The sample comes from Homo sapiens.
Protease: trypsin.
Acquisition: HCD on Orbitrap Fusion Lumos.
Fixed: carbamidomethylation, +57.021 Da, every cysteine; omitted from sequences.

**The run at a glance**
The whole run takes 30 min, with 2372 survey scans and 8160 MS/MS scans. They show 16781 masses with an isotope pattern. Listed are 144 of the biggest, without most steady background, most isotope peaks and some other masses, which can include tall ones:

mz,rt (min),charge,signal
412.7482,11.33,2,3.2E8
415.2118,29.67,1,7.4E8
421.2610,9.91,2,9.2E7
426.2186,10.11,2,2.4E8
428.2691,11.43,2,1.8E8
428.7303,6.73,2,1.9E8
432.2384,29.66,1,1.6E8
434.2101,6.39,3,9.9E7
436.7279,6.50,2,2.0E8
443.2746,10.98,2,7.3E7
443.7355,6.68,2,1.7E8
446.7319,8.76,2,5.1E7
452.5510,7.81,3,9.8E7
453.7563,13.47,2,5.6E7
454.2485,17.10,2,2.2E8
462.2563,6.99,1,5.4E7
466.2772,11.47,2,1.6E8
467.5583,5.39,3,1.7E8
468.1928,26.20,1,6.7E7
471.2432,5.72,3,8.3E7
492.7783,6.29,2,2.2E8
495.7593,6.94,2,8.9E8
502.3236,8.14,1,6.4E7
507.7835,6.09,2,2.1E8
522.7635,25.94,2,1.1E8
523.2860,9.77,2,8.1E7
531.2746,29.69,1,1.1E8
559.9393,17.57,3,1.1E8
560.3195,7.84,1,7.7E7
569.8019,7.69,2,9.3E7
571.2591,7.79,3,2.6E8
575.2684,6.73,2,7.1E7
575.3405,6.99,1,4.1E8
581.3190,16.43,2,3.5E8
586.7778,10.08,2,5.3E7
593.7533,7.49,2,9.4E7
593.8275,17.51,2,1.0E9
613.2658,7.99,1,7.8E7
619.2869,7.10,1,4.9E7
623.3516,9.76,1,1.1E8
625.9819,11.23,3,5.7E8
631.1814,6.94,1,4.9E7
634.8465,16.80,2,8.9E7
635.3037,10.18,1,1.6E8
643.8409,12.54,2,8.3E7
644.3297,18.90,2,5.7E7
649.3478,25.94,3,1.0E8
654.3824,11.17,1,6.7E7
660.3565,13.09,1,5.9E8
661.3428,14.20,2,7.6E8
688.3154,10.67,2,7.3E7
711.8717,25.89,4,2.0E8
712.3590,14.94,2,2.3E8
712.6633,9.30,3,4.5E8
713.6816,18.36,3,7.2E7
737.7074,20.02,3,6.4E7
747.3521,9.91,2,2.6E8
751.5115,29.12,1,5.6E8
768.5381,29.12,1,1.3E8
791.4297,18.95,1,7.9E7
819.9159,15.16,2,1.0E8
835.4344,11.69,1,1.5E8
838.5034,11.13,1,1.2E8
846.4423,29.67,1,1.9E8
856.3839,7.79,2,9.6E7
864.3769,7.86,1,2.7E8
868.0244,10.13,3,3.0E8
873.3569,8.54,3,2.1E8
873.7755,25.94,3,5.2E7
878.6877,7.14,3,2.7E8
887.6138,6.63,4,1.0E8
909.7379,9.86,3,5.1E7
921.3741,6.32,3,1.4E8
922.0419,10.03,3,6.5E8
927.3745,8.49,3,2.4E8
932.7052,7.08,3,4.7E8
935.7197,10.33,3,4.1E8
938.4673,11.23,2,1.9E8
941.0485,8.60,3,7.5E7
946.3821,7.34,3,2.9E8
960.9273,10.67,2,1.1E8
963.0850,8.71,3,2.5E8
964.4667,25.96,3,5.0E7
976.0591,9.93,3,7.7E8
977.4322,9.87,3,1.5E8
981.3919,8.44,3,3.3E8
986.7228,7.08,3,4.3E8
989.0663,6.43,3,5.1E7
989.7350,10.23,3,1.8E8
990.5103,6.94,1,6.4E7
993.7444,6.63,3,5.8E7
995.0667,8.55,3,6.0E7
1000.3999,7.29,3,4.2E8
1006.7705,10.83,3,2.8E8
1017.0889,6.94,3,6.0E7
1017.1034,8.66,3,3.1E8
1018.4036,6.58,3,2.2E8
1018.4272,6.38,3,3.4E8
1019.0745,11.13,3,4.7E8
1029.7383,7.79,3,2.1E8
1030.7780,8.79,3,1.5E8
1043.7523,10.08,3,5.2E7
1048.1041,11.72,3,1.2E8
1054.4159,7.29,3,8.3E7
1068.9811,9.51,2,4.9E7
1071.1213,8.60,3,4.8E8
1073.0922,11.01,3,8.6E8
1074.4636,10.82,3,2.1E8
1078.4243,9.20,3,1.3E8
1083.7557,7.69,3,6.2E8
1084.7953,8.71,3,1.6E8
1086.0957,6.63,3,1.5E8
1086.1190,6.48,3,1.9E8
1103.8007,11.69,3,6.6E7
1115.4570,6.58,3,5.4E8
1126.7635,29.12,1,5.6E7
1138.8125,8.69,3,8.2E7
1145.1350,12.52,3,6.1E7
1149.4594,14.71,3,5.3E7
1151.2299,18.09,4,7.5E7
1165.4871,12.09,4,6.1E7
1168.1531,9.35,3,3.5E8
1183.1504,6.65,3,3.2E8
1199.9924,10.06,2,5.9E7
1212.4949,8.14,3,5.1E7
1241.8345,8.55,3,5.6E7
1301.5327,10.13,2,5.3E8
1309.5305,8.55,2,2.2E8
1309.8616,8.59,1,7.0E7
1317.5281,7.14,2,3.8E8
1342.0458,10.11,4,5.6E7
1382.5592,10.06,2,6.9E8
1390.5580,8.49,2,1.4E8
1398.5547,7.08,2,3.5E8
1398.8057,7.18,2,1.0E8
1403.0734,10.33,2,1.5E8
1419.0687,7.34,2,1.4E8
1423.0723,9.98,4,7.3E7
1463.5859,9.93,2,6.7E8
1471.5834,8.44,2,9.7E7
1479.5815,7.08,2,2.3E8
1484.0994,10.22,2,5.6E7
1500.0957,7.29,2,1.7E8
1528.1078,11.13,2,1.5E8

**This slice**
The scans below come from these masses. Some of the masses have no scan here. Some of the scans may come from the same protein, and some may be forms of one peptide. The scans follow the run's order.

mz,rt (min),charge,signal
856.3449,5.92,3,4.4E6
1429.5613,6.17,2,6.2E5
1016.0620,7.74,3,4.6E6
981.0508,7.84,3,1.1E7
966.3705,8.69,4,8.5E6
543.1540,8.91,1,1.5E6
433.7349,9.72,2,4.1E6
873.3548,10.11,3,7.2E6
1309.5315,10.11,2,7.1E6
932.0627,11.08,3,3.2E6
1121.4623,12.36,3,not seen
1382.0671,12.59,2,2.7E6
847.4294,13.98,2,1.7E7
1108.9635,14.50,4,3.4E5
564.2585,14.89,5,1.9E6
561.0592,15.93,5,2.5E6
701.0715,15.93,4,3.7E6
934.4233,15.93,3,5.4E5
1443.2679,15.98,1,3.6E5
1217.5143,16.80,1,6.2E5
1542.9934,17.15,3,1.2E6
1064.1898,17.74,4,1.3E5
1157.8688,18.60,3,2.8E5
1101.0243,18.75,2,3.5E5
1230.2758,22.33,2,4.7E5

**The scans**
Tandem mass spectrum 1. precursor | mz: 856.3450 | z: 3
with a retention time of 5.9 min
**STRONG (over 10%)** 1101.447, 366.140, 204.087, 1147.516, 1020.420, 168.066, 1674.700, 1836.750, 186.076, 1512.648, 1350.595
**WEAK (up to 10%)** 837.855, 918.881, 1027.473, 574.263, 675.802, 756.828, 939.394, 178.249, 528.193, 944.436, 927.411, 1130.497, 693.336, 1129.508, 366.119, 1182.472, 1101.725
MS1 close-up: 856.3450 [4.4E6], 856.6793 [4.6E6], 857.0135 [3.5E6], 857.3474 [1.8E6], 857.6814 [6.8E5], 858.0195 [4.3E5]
What each peak is: none
Peptide call: no reliable match

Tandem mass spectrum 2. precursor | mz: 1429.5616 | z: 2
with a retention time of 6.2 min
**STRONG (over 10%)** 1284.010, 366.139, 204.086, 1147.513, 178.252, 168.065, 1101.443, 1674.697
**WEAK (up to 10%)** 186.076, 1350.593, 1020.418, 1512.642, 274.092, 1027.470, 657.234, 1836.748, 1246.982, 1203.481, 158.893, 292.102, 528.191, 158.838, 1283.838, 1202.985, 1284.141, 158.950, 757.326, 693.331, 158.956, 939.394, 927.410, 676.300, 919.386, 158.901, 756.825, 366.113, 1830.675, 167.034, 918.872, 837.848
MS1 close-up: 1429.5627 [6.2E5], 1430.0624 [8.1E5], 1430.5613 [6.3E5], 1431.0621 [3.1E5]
What each peak is: none
Peptide call: no reliable match

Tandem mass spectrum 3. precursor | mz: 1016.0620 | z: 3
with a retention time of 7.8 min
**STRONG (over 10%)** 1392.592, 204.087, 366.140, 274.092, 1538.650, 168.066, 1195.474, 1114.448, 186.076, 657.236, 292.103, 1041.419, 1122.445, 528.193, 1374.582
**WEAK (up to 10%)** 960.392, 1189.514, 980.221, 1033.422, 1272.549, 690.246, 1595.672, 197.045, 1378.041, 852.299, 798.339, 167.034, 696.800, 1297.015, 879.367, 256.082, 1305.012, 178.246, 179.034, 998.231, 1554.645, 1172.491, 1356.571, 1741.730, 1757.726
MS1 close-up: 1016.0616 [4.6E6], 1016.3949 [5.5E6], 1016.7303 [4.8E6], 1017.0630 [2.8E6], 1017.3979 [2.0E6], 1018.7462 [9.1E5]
What each peak is: none
Peptide call: no reliable match

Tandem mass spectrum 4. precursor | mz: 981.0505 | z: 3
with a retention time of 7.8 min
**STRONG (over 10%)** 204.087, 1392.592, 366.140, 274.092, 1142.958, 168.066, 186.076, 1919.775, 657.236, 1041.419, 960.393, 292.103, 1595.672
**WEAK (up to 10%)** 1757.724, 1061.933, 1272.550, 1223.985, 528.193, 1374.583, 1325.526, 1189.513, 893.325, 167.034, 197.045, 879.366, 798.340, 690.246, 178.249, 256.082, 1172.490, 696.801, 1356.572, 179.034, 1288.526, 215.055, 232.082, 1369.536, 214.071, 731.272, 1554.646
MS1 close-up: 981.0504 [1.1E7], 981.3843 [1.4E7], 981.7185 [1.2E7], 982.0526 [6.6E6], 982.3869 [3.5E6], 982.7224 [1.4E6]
What each peak is: none
Peptide call: unknown

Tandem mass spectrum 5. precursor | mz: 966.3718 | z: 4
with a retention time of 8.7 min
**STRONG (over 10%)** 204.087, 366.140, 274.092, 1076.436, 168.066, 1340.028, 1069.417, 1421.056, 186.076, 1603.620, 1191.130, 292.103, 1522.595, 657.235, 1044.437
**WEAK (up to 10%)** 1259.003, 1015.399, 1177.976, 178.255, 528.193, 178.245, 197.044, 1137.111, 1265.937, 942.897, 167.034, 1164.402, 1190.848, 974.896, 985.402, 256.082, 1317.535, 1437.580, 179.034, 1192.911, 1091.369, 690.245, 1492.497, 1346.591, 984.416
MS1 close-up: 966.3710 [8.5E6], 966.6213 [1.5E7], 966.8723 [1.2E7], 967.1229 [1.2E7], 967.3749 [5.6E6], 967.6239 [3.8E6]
What each peak is: none
Peptide call: not identified

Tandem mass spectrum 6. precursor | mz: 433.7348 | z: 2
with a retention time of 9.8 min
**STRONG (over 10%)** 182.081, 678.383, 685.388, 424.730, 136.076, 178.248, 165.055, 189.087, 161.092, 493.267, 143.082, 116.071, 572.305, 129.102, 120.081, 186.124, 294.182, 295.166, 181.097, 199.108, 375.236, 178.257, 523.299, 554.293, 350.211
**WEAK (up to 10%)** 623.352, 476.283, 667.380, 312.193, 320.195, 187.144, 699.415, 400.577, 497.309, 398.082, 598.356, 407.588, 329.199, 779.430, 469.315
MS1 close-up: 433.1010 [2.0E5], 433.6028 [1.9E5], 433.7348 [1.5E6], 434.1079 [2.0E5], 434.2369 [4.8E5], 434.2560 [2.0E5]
What each peak is:
182.08,y1 +Y
295.17,y2 +L
493.27,y4 +PT
678.38,y6 +GK
779.43,y7 +T
189.09,b2 +ST
572.31,b6
685.39,b7 +L
554.29,b6-18
667.38,b7-18
161.09,a2
424.73,p-18^2
181.10,int(PT-18)
186.12,int(GK)
199.11,int(PT)
294.18,int(PTL-18)
312.19,int(PTL)
136.08,immonium Y
Peptide call: STGKPTLY
Confidence in the match: secure
Alternatives: -

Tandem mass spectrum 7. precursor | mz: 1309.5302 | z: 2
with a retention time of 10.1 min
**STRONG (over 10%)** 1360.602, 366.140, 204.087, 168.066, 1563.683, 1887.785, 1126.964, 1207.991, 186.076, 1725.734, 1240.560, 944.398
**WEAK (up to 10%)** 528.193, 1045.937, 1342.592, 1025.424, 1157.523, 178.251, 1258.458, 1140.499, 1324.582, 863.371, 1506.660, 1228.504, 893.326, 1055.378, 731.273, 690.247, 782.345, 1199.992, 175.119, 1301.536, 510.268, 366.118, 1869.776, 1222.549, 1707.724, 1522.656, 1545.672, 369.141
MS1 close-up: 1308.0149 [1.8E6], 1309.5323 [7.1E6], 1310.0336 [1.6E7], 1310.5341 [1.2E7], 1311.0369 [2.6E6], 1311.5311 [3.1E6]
What each peak is:
175.12,y1 +R
510.27,y4 +STF
369.14,b3-18
168.07,ox HexNAc-2H2O
186.08,ox HexNAc-H2O
204.09,ox HexNAc
366.14,ox HexHexNAc
528.19,ox Hex2HexNAc
782.35,Y2^2
863.37,Y3^2
944.40,Y4^2
1025.42,Y5^2
1157.52,Y0
1360.60,Y1
1563.68,Y2
1725.73,Y3
1887.79,Y4
Peptide call: EEQFNSTFR plus an N-glycan near 1461 Da; its composition is open
Confidence in the match: probable
Alternatives: -

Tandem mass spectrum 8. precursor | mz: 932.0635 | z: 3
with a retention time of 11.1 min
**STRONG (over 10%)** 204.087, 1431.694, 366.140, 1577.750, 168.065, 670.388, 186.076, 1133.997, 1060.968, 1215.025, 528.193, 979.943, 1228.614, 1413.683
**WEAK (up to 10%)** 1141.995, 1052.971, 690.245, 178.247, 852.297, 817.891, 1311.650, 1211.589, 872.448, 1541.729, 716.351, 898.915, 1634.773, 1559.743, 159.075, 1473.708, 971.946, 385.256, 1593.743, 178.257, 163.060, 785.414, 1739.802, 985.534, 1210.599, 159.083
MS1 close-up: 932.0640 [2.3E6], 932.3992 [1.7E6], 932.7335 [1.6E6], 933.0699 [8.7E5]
What each peak is:
385.26,y3 +PLR
670.39,y6 +PTS
785.41,y7 +D
872.45,y8 +S
985.53,y9 +I
168.07,ox HexNAc-2H2O
186.08,ox HexNAc-H2O
204.09,ox HexNAc
366.14,ox HexHexNAc
528.19,ox Hex2HexNAc
716.35,Y1^2
817.89,Y2^2
898.92,Y3^2
979.94,Y4^2
1060.97,Y5^2
1228.61,Y0
1431.69,Y1
1577.75,Y1+Fuc
1634.77,Y2
Peptide call: EN[Glycan:HexNAc3Hex5Fuc1]ISDPTSPLR
Confidence in the match: probable
Alternatives: -

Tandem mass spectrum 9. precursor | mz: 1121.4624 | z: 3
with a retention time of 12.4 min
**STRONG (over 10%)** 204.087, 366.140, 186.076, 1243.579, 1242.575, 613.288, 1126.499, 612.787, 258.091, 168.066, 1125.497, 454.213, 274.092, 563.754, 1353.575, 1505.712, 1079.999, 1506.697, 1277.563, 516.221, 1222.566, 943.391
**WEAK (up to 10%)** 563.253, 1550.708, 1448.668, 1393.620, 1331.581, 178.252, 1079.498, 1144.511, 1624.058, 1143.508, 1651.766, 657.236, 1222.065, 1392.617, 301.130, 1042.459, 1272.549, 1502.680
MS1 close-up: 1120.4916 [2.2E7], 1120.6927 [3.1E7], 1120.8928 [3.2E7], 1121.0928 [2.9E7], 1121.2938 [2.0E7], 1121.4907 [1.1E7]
What each peak is: none
Peptide call: unknown

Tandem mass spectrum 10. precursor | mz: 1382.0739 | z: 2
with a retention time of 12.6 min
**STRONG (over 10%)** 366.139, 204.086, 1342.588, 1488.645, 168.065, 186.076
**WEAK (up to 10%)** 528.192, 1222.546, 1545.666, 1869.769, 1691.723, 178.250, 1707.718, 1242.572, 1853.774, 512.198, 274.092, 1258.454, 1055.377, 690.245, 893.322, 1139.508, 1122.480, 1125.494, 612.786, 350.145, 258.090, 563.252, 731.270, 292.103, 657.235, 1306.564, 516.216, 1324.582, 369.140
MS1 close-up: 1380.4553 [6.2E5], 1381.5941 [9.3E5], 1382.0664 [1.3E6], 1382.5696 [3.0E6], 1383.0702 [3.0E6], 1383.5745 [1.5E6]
What each peak is: none
Peptide call: not identified

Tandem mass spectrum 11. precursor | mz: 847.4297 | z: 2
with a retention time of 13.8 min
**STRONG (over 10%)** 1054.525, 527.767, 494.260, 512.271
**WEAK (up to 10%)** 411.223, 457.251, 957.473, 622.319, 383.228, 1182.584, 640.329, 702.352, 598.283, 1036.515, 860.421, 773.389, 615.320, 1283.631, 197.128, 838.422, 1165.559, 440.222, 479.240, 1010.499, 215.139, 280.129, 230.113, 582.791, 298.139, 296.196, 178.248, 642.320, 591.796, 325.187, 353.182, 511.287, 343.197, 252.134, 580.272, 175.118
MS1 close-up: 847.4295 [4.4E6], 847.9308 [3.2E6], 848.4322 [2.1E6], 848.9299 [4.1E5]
What each peak is:
1054.53,y9
527.77,y9^2
197.13,b2 +VP
511.29,b6
640.33,b7 +E
1036.52,y9-18
1165.56,y10-18
622.32,b7-18
838.42,p-18^2
Peptide call: VPTGGVEEGLLERHSN
Confidence in the match: uncertain
Alternatives: -

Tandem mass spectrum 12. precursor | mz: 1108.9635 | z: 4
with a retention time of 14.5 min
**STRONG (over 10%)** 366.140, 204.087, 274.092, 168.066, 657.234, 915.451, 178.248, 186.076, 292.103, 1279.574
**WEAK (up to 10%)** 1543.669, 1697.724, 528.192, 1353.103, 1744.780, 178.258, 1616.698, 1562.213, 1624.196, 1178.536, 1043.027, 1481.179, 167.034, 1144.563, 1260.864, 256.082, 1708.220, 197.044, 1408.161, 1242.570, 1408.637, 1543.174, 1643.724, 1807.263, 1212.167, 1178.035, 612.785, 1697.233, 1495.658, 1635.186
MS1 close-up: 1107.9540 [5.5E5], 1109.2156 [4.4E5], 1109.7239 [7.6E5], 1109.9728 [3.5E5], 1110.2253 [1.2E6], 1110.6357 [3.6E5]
What each peak is: none
Peptide call: no confident match

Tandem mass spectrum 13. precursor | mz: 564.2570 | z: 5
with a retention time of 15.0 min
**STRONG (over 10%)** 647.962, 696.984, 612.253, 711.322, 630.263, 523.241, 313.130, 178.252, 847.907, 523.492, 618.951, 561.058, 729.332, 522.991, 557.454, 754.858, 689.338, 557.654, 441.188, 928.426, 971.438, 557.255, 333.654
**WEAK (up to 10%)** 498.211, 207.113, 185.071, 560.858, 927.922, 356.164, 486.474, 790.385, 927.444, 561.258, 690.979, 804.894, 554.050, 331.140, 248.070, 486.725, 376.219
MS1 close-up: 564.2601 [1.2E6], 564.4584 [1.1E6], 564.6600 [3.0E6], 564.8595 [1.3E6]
What each peak is:
376.22,y3 +TQK
790.39,y6 +NHY
927.44,y7 +H
689.34,y11^2
754.86,y12^2 +M
847.91,y14^2 +SV
927.92,y15^2 +C
618.95,y15^3
971.44,y16^2 +S
647.96,y16^3
696.98,y17^3 +F
331.14,b2 +W[Oxidation]Q
630.26,b5 +QGN
729.33,b6 +V
313.13,b2-18
441.19,b3-18
498.21,b4-18
612.25,b5-18
711.32,b6-18
560.86,p-17^5
248.07,int(SC)
561.06,p-17^5+i
561.26,p-17^5+2i
928.43,y15^2+i
Peptide call: W[Oxidation]QQGNVFSCSVMHEALHNHYTQK
Confidence in the match: uncertain
Alternatives: QW[Oxidation]QGNVFSCSVMHEALHNHYTQK, outside chance
Two adjacent residues could be the other way round.

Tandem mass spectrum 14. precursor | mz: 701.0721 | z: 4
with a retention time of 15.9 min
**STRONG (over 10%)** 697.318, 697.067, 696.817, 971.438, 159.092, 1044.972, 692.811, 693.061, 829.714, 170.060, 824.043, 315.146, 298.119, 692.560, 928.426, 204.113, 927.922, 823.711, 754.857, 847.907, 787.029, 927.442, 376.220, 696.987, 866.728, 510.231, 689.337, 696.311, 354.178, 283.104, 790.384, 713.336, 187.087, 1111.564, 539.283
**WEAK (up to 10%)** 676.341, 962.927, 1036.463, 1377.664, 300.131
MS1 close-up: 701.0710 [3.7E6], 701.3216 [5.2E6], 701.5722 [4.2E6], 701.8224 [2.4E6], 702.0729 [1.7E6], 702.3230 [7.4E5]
What each peak is:
376.22,y3 +TQK
539.28,y4 +Y
676.34,y5 +H
790.38,y6 +N
927.44,y7 +H
1111.56,y9 +AL
1377.66,y11 +HE
689.34,y11^2
754.86,y12^2 +M
847.91,y14^2 +SV
927.92,y15^2 +C
971.44,y16^2 +S
1044.97,y17^2 +F
696.99,y17^3
787.03,y20^3 +GNV
829.71,y21^3 +Q
315.15,b2 +WQ
713.34,b6
962.93,y16-17^2
1036.46,y17-17^2
298.12,b2-17
696.31,b6-17
696.82,p-17^4
300.13,int(QGN)
159.09,immonium W
697.07,p-17^4+i
697.32,p-17^4+2i
928.43,y15^2+i
Peptide call: WQQGNVFSCSVMHEALHNHYTQK
Confidence in the match: secure
Alternatives: -

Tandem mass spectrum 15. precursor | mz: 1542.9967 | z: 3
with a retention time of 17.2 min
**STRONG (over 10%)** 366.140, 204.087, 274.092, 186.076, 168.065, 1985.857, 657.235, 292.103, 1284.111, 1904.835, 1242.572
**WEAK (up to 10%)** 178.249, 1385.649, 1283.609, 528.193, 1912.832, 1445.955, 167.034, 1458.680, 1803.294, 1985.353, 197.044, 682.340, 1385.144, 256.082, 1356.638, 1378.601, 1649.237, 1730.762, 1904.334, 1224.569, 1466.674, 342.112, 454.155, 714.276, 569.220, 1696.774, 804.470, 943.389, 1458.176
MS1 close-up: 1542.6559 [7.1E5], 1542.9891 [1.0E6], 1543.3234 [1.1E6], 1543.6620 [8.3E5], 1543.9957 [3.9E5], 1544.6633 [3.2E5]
What each peak is: none
Peptide call: none found

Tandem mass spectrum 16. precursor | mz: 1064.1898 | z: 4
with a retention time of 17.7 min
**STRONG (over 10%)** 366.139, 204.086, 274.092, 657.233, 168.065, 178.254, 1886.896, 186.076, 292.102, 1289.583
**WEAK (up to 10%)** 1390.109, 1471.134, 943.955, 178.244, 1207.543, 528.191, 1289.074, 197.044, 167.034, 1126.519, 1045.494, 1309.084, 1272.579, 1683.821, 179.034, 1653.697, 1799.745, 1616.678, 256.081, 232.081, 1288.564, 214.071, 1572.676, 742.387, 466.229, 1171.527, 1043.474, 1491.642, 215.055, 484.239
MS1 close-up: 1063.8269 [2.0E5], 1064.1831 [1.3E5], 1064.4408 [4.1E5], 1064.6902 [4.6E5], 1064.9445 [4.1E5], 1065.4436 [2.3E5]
What each peak is:
742.39,y5
1043.47,y8 +GED
1171.53,y9 +Q
1272.58,y10 +T
168.07,ox HexNAc-2H2O
186.08,ox HexNAc-H2O
204.09,ox HexNAc
274.09,ox NeuAc-H2O
292.10,ox NeuAc
366.14,ox HexHexNAc
528.19,ox Hex2HexNAc
657.23,ox HexHexNAcNeuAc
943.96,Y1^2
1045.49,Y2^2
1126.52,Y3^2
1207.54,Y4^2
1288.56,Y5^2
1683.82,Y0
1886.90,Y1
1289.07,Y5^2+i
1289.58,Y5^2+2i
Peptide call: LAN[Glycan:HexNAc5Hex6NeuAc2]LTQGEDQYYLR
Confidence in the match: probable
Alternatives: -

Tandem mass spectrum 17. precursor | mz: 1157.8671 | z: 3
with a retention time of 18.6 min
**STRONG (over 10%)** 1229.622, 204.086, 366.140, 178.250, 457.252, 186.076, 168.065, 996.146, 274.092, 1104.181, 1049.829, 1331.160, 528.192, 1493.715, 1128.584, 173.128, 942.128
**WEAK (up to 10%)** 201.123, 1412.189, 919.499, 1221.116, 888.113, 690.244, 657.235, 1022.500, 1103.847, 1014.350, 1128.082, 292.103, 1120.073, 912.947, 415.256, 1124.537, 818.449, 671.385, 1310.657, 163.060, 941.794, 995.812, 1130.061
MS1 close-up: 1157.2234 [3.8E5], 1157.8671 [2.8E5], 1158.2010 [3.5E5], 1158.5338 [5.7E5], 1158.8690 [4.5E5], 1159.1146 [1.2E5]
What each peak is:
457.25,y4
671.39,y6 +TI
818.45,y7 +F
919.50,y8 +T
201.12,b2 +TV
415.26,b4 +LT
173.13,a2
168.07,ox HexNAc-2H2O
186.08,ox HexNAc-H2O
204.09,ox HexNAc
366.14,ox HexHexNAc
528.19,ox Hex2HexNAc
941.79,Y3^3
995.81,Y4^3
1049.83,Y5^3
1128.08,Y0^2
1229.62,Y1^2
1331.16,Y2^2
1412.19,Y3^2
942.13,Y3^3+i
1128.58,Y0^2+i
Peptide call: TVLTPATNHMGNVTFTIPANR, glycosylated (about 1216 Da of glycan, composition uncertain)
Confidence in the match: probable
Alternatives: -

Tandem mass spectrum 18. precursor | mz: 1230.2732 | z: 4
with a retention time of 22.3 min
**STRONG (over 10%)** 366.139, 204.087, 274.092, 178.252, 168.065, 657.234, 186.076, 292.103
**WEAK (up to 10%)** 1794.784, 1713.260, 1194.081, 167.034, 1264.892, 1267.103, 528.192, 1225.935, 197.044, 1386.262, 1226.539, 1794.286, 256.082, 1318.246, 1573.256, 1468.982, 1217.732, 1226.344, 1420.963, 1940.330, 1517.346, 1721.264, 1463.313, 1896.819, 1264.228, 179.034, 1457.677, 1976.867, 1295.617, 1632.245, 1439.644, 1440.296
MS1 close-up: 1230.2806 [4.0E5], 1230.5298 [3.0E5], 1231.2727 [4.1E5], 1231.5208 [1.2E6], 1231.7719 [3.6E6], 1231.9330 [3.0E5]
What each peak is: none
Peptide call: none found

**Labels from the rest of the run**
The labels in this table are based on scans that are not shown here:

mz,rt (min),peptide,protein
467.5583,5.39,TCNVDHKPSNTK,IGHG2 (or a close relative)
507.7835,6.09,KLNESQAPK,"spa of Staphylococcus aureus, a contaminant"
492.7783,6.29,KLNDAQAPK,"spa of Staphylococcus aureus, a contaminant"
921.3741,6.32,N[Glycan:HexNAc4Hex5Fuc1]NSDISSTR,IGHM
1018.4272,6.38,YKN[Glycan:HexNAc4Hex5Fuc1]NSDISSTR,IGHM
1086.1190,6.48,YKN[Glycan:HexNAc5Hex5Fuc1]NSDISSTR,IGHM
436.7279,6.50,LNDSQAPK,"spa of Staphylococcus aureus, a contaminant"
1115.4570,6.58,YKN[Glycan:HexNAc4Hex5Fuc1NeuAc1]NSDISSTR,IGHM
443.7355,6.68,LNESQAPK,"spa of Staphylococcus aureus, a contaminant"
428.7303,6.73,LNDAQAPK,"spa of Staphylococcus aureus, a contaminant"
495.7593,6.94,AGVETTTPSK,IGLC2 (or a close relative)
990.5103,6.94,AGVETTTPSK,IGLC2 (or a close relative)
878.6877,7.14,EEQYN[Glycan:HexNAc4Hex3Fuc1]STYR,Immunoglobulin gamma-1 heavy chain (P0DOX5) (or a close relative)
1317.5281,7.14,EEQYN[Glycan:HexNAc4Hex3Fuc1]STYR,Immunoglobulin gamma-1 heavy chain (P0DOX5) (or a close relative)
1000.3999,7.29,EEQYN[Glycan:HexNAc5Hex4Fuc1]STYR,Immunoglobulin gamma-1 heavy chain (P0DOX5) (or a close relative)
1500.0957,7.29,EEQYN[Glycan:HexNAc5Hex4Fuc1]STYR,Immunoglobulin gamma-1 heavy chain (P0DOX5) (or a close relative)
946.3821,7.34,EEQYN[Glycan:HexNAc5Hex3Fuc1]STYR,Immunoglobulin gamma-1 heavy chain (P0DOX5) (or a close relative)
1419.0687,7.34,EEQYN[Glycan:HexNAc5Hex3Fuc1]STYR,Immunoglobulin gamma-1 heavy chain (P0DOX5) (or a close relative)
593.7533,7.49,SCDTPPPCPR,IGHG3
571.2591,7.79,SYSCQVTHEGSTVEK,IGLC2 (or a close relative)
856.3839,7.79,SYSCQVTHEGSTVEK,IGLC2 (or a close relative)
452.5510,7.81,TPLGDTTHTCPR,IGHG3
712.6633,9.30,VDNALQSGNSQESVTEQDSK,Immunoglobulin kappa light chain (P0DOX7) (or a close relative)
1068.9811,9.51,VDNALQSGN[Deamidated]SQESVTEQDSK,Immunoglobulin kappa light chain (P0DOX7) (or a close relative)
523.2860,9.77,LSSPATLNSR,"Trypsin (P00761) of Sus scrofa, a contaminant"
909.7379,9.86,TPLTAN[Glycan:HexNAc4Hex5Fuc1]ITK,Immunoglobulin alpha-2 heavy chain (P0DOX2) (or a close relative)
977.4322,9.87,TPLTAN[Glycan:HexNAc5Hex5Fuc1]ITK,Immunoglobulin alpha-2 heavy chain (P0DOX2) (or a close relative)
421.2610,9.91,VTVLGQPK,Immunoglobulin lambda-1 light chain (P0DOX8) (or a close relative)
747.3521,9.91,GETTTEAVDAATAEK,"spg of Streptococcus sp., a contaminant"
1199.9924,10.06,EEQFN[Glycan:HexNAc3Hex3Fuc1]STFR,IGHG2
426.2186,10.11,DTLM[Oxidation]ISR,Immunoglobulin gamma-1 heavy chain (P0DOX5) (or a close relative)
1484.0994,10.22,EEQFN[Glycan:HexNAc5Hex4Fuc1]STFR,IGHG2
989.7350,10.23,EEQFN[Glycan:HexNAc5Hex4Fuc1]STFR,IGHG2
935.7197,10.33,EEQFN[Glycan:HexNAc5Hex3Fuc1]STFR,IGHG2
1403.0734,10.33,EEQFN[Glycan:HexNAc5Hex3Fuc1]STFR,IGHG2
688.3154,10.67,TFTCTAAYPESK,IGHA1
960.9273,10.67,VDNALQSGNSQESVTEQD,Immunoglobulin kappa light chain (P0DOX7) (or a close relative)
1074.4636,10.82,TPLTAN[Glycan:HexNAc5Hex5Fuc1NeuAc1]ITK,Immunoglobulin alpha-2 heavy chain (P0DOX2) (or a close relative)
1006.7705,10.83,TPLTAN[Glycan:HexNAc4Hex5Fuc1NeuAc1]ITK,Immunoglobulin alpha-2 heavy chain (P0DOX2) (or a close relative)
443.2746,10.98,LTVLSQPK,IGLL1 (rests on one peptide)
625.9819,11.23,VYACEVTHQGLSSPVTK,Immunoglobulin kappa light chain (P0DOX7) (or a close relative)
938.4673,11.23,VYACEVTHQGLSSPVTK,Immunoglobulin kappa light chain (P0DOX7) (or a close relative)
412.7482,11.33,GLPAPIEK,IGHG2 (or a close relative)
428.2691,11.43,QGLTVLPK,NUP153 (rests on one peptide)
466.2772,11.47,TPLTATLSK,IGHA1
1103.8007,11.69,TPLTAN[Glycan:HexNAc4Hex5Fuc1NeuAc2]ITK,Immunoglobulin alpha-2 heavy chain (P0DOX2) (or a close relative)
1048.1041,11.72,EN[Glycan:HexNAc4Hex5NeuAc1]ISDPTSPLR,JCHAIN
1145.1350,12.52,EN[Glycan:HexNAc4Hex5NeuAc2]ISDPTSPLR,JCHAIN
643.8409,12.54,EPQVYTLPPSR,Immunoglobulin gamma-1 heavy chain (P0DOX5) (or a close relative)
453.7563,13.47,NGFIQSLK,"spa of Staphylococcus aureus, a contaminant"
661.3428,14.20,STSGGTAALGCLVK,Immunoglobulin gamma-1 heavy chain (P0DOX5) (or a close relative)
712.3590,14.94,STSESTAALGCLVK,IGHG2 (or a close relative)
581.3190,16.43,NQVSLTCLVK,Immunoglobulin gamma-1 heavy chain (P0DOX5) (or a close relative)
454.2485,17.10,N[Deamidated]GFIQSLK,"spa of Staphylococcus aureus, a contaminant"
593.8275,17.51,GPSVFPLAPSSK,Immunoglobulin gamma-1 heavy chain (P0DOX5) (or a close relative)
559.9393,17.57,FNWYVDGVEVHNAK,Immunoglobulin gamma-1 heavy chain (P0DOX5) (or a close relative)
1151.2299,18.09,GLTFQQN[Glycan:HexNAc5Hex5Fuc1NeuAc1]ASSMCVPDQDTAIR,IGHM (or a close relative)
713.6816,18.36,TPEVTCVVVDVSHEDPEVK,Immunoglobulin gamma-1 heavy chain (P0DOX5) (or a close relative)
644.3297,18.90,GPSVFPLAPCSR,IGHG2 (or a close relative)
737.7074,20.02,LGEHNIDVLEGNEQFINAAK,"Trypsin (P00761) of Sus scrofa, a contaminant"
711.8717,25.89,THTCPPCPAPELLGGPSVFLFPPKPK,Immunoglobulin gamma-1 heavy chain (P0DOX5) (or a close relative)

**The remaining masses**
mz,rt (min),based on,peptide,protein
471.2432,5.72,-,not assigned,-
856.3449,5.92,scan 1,not assigned,-
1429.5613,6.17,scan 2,not assigned,-
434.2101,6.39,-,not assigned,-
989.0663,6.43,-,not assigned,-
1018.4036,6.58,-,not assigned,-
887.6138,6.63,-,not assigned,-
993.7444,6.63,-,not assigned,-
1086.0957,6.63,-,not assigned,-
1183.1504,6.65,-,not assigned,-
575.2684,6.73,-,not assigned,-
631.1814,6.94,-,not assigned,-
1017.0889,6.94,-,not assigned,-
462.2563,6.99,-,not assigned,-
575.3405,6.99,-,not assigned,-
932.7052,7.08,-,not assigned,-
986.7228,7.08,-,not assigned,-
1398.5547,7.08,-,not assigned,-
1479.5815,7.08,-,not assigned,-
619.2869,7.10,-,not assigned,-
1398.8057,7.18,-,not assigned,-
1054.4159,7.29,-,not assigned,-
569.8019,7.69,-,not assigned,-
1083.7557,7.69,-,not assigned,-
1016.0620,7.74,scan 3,not assigned,-
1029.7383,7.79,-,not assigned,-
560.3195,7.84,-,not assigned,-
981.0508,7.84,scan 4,not assigned,-
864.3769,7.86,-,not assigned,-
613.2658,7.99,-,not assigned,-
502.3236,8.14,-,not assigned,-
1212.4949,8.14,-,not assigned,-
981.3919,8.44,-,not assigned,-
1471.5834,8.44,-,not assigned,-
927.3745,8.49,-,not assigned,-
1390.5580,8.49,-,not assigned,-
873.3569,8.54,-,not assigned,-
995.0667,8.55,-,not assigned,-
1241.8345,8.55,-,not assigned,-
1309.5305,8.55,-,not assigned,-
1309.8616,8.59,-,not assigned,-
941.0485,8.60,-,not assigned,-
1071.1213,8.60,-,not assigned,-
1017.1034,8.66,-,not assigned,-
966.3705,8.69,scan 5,not assigned,-
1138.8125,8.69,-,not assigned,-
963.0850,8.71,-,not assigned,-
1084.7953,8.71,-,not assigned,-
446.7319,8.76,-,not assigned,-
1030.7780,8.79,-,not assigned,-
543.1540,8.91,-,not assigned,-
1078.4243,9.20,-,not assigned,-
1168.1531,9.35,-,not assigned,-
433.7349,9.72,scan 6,STGKPTLY,Immunoglobulin mu heavy chain (P0DOX6)
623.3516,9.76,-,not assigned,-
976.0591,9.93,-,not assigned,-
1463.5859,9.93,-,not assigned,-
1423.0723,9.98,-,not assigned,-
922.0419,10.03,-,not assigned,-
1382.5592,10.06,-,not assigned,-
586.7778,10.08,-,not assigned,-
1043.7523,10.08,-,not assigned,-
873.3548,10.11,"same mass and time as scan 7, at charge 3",EEQFNSTFR carrying about 1461 Da of N-glycan of unsettled composition,IGHG2
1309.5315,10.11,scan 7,EEQFNSTFR carrying about 1461 Da of N-glycan of unsettled composition,IGHG2
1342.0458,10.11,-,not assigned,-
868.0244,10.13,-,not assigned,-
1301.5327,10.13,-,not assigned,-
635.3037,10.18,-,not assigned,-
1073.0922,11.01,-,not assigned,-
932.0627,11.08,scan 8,EN[Glycan:HexNAc3Hex5Fuc1]ISDPTSPLR,JCHAIN
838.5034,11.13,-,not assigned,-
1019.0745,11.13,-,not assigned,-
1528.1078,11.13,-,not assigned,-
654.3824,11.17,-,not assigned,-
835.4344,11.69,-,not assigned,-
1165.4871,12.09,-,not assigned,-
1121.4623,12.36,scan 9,not assigned,-
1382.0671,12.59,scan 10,not assigned,-
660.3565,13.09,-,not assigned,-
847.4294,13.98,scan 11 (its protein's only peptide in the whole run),VPTGGVEEGLLERHSN (only a guess),"Immunoglobulin delta heavy chain (P0DOX3) (or a close relative), if the peptide is right (rests on one peptide)"
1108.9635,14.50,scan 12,not assigned,-
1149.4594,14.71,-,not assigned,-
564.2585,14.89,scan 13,W[Oxidation]QQGNVFSCSVMHEALHNHYTQK (uncertain),"Immunoglobulin gamma-1 heavy chain (P0DOX5) (or a close relative), if the peptide is right"
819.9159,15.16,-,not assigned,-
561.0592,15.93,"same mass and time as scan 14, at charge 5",WQQGNVFSCSVMHEALHNHYTQK,Immunoglobulin gamma-1 heavy chain (P0DOX5) (or a close relative)
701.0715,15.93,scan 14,WQQGNVFSCSVMHEALHNHYTQK,Immunoglobulin gamma-1 heavy chain (P0DOX5) (or a close relative)
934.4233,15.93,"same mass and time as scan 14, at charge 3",WQQGNVFSCSVMHEALHNHYTQK,Immunoglobulin gamma-1 heavy chain (P0DOX5) (or a close relative)
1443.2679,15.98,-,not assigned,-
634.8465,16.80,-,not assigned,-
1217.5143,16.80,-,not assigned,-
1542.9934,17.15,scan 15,not assigned,-
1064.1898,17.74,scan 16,LAN[Glycan:HexNAc5Hex6NeuAc2]LTQGEDQYYLR,CLU
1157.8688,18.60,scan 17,TVLTPATNHMGNVTFTIPANR carrying about 1216 Da of N-glycan of unsettled composition,C3
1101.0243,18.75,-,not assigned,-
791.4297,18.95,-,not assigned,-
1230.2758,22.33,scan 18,not assigned,-
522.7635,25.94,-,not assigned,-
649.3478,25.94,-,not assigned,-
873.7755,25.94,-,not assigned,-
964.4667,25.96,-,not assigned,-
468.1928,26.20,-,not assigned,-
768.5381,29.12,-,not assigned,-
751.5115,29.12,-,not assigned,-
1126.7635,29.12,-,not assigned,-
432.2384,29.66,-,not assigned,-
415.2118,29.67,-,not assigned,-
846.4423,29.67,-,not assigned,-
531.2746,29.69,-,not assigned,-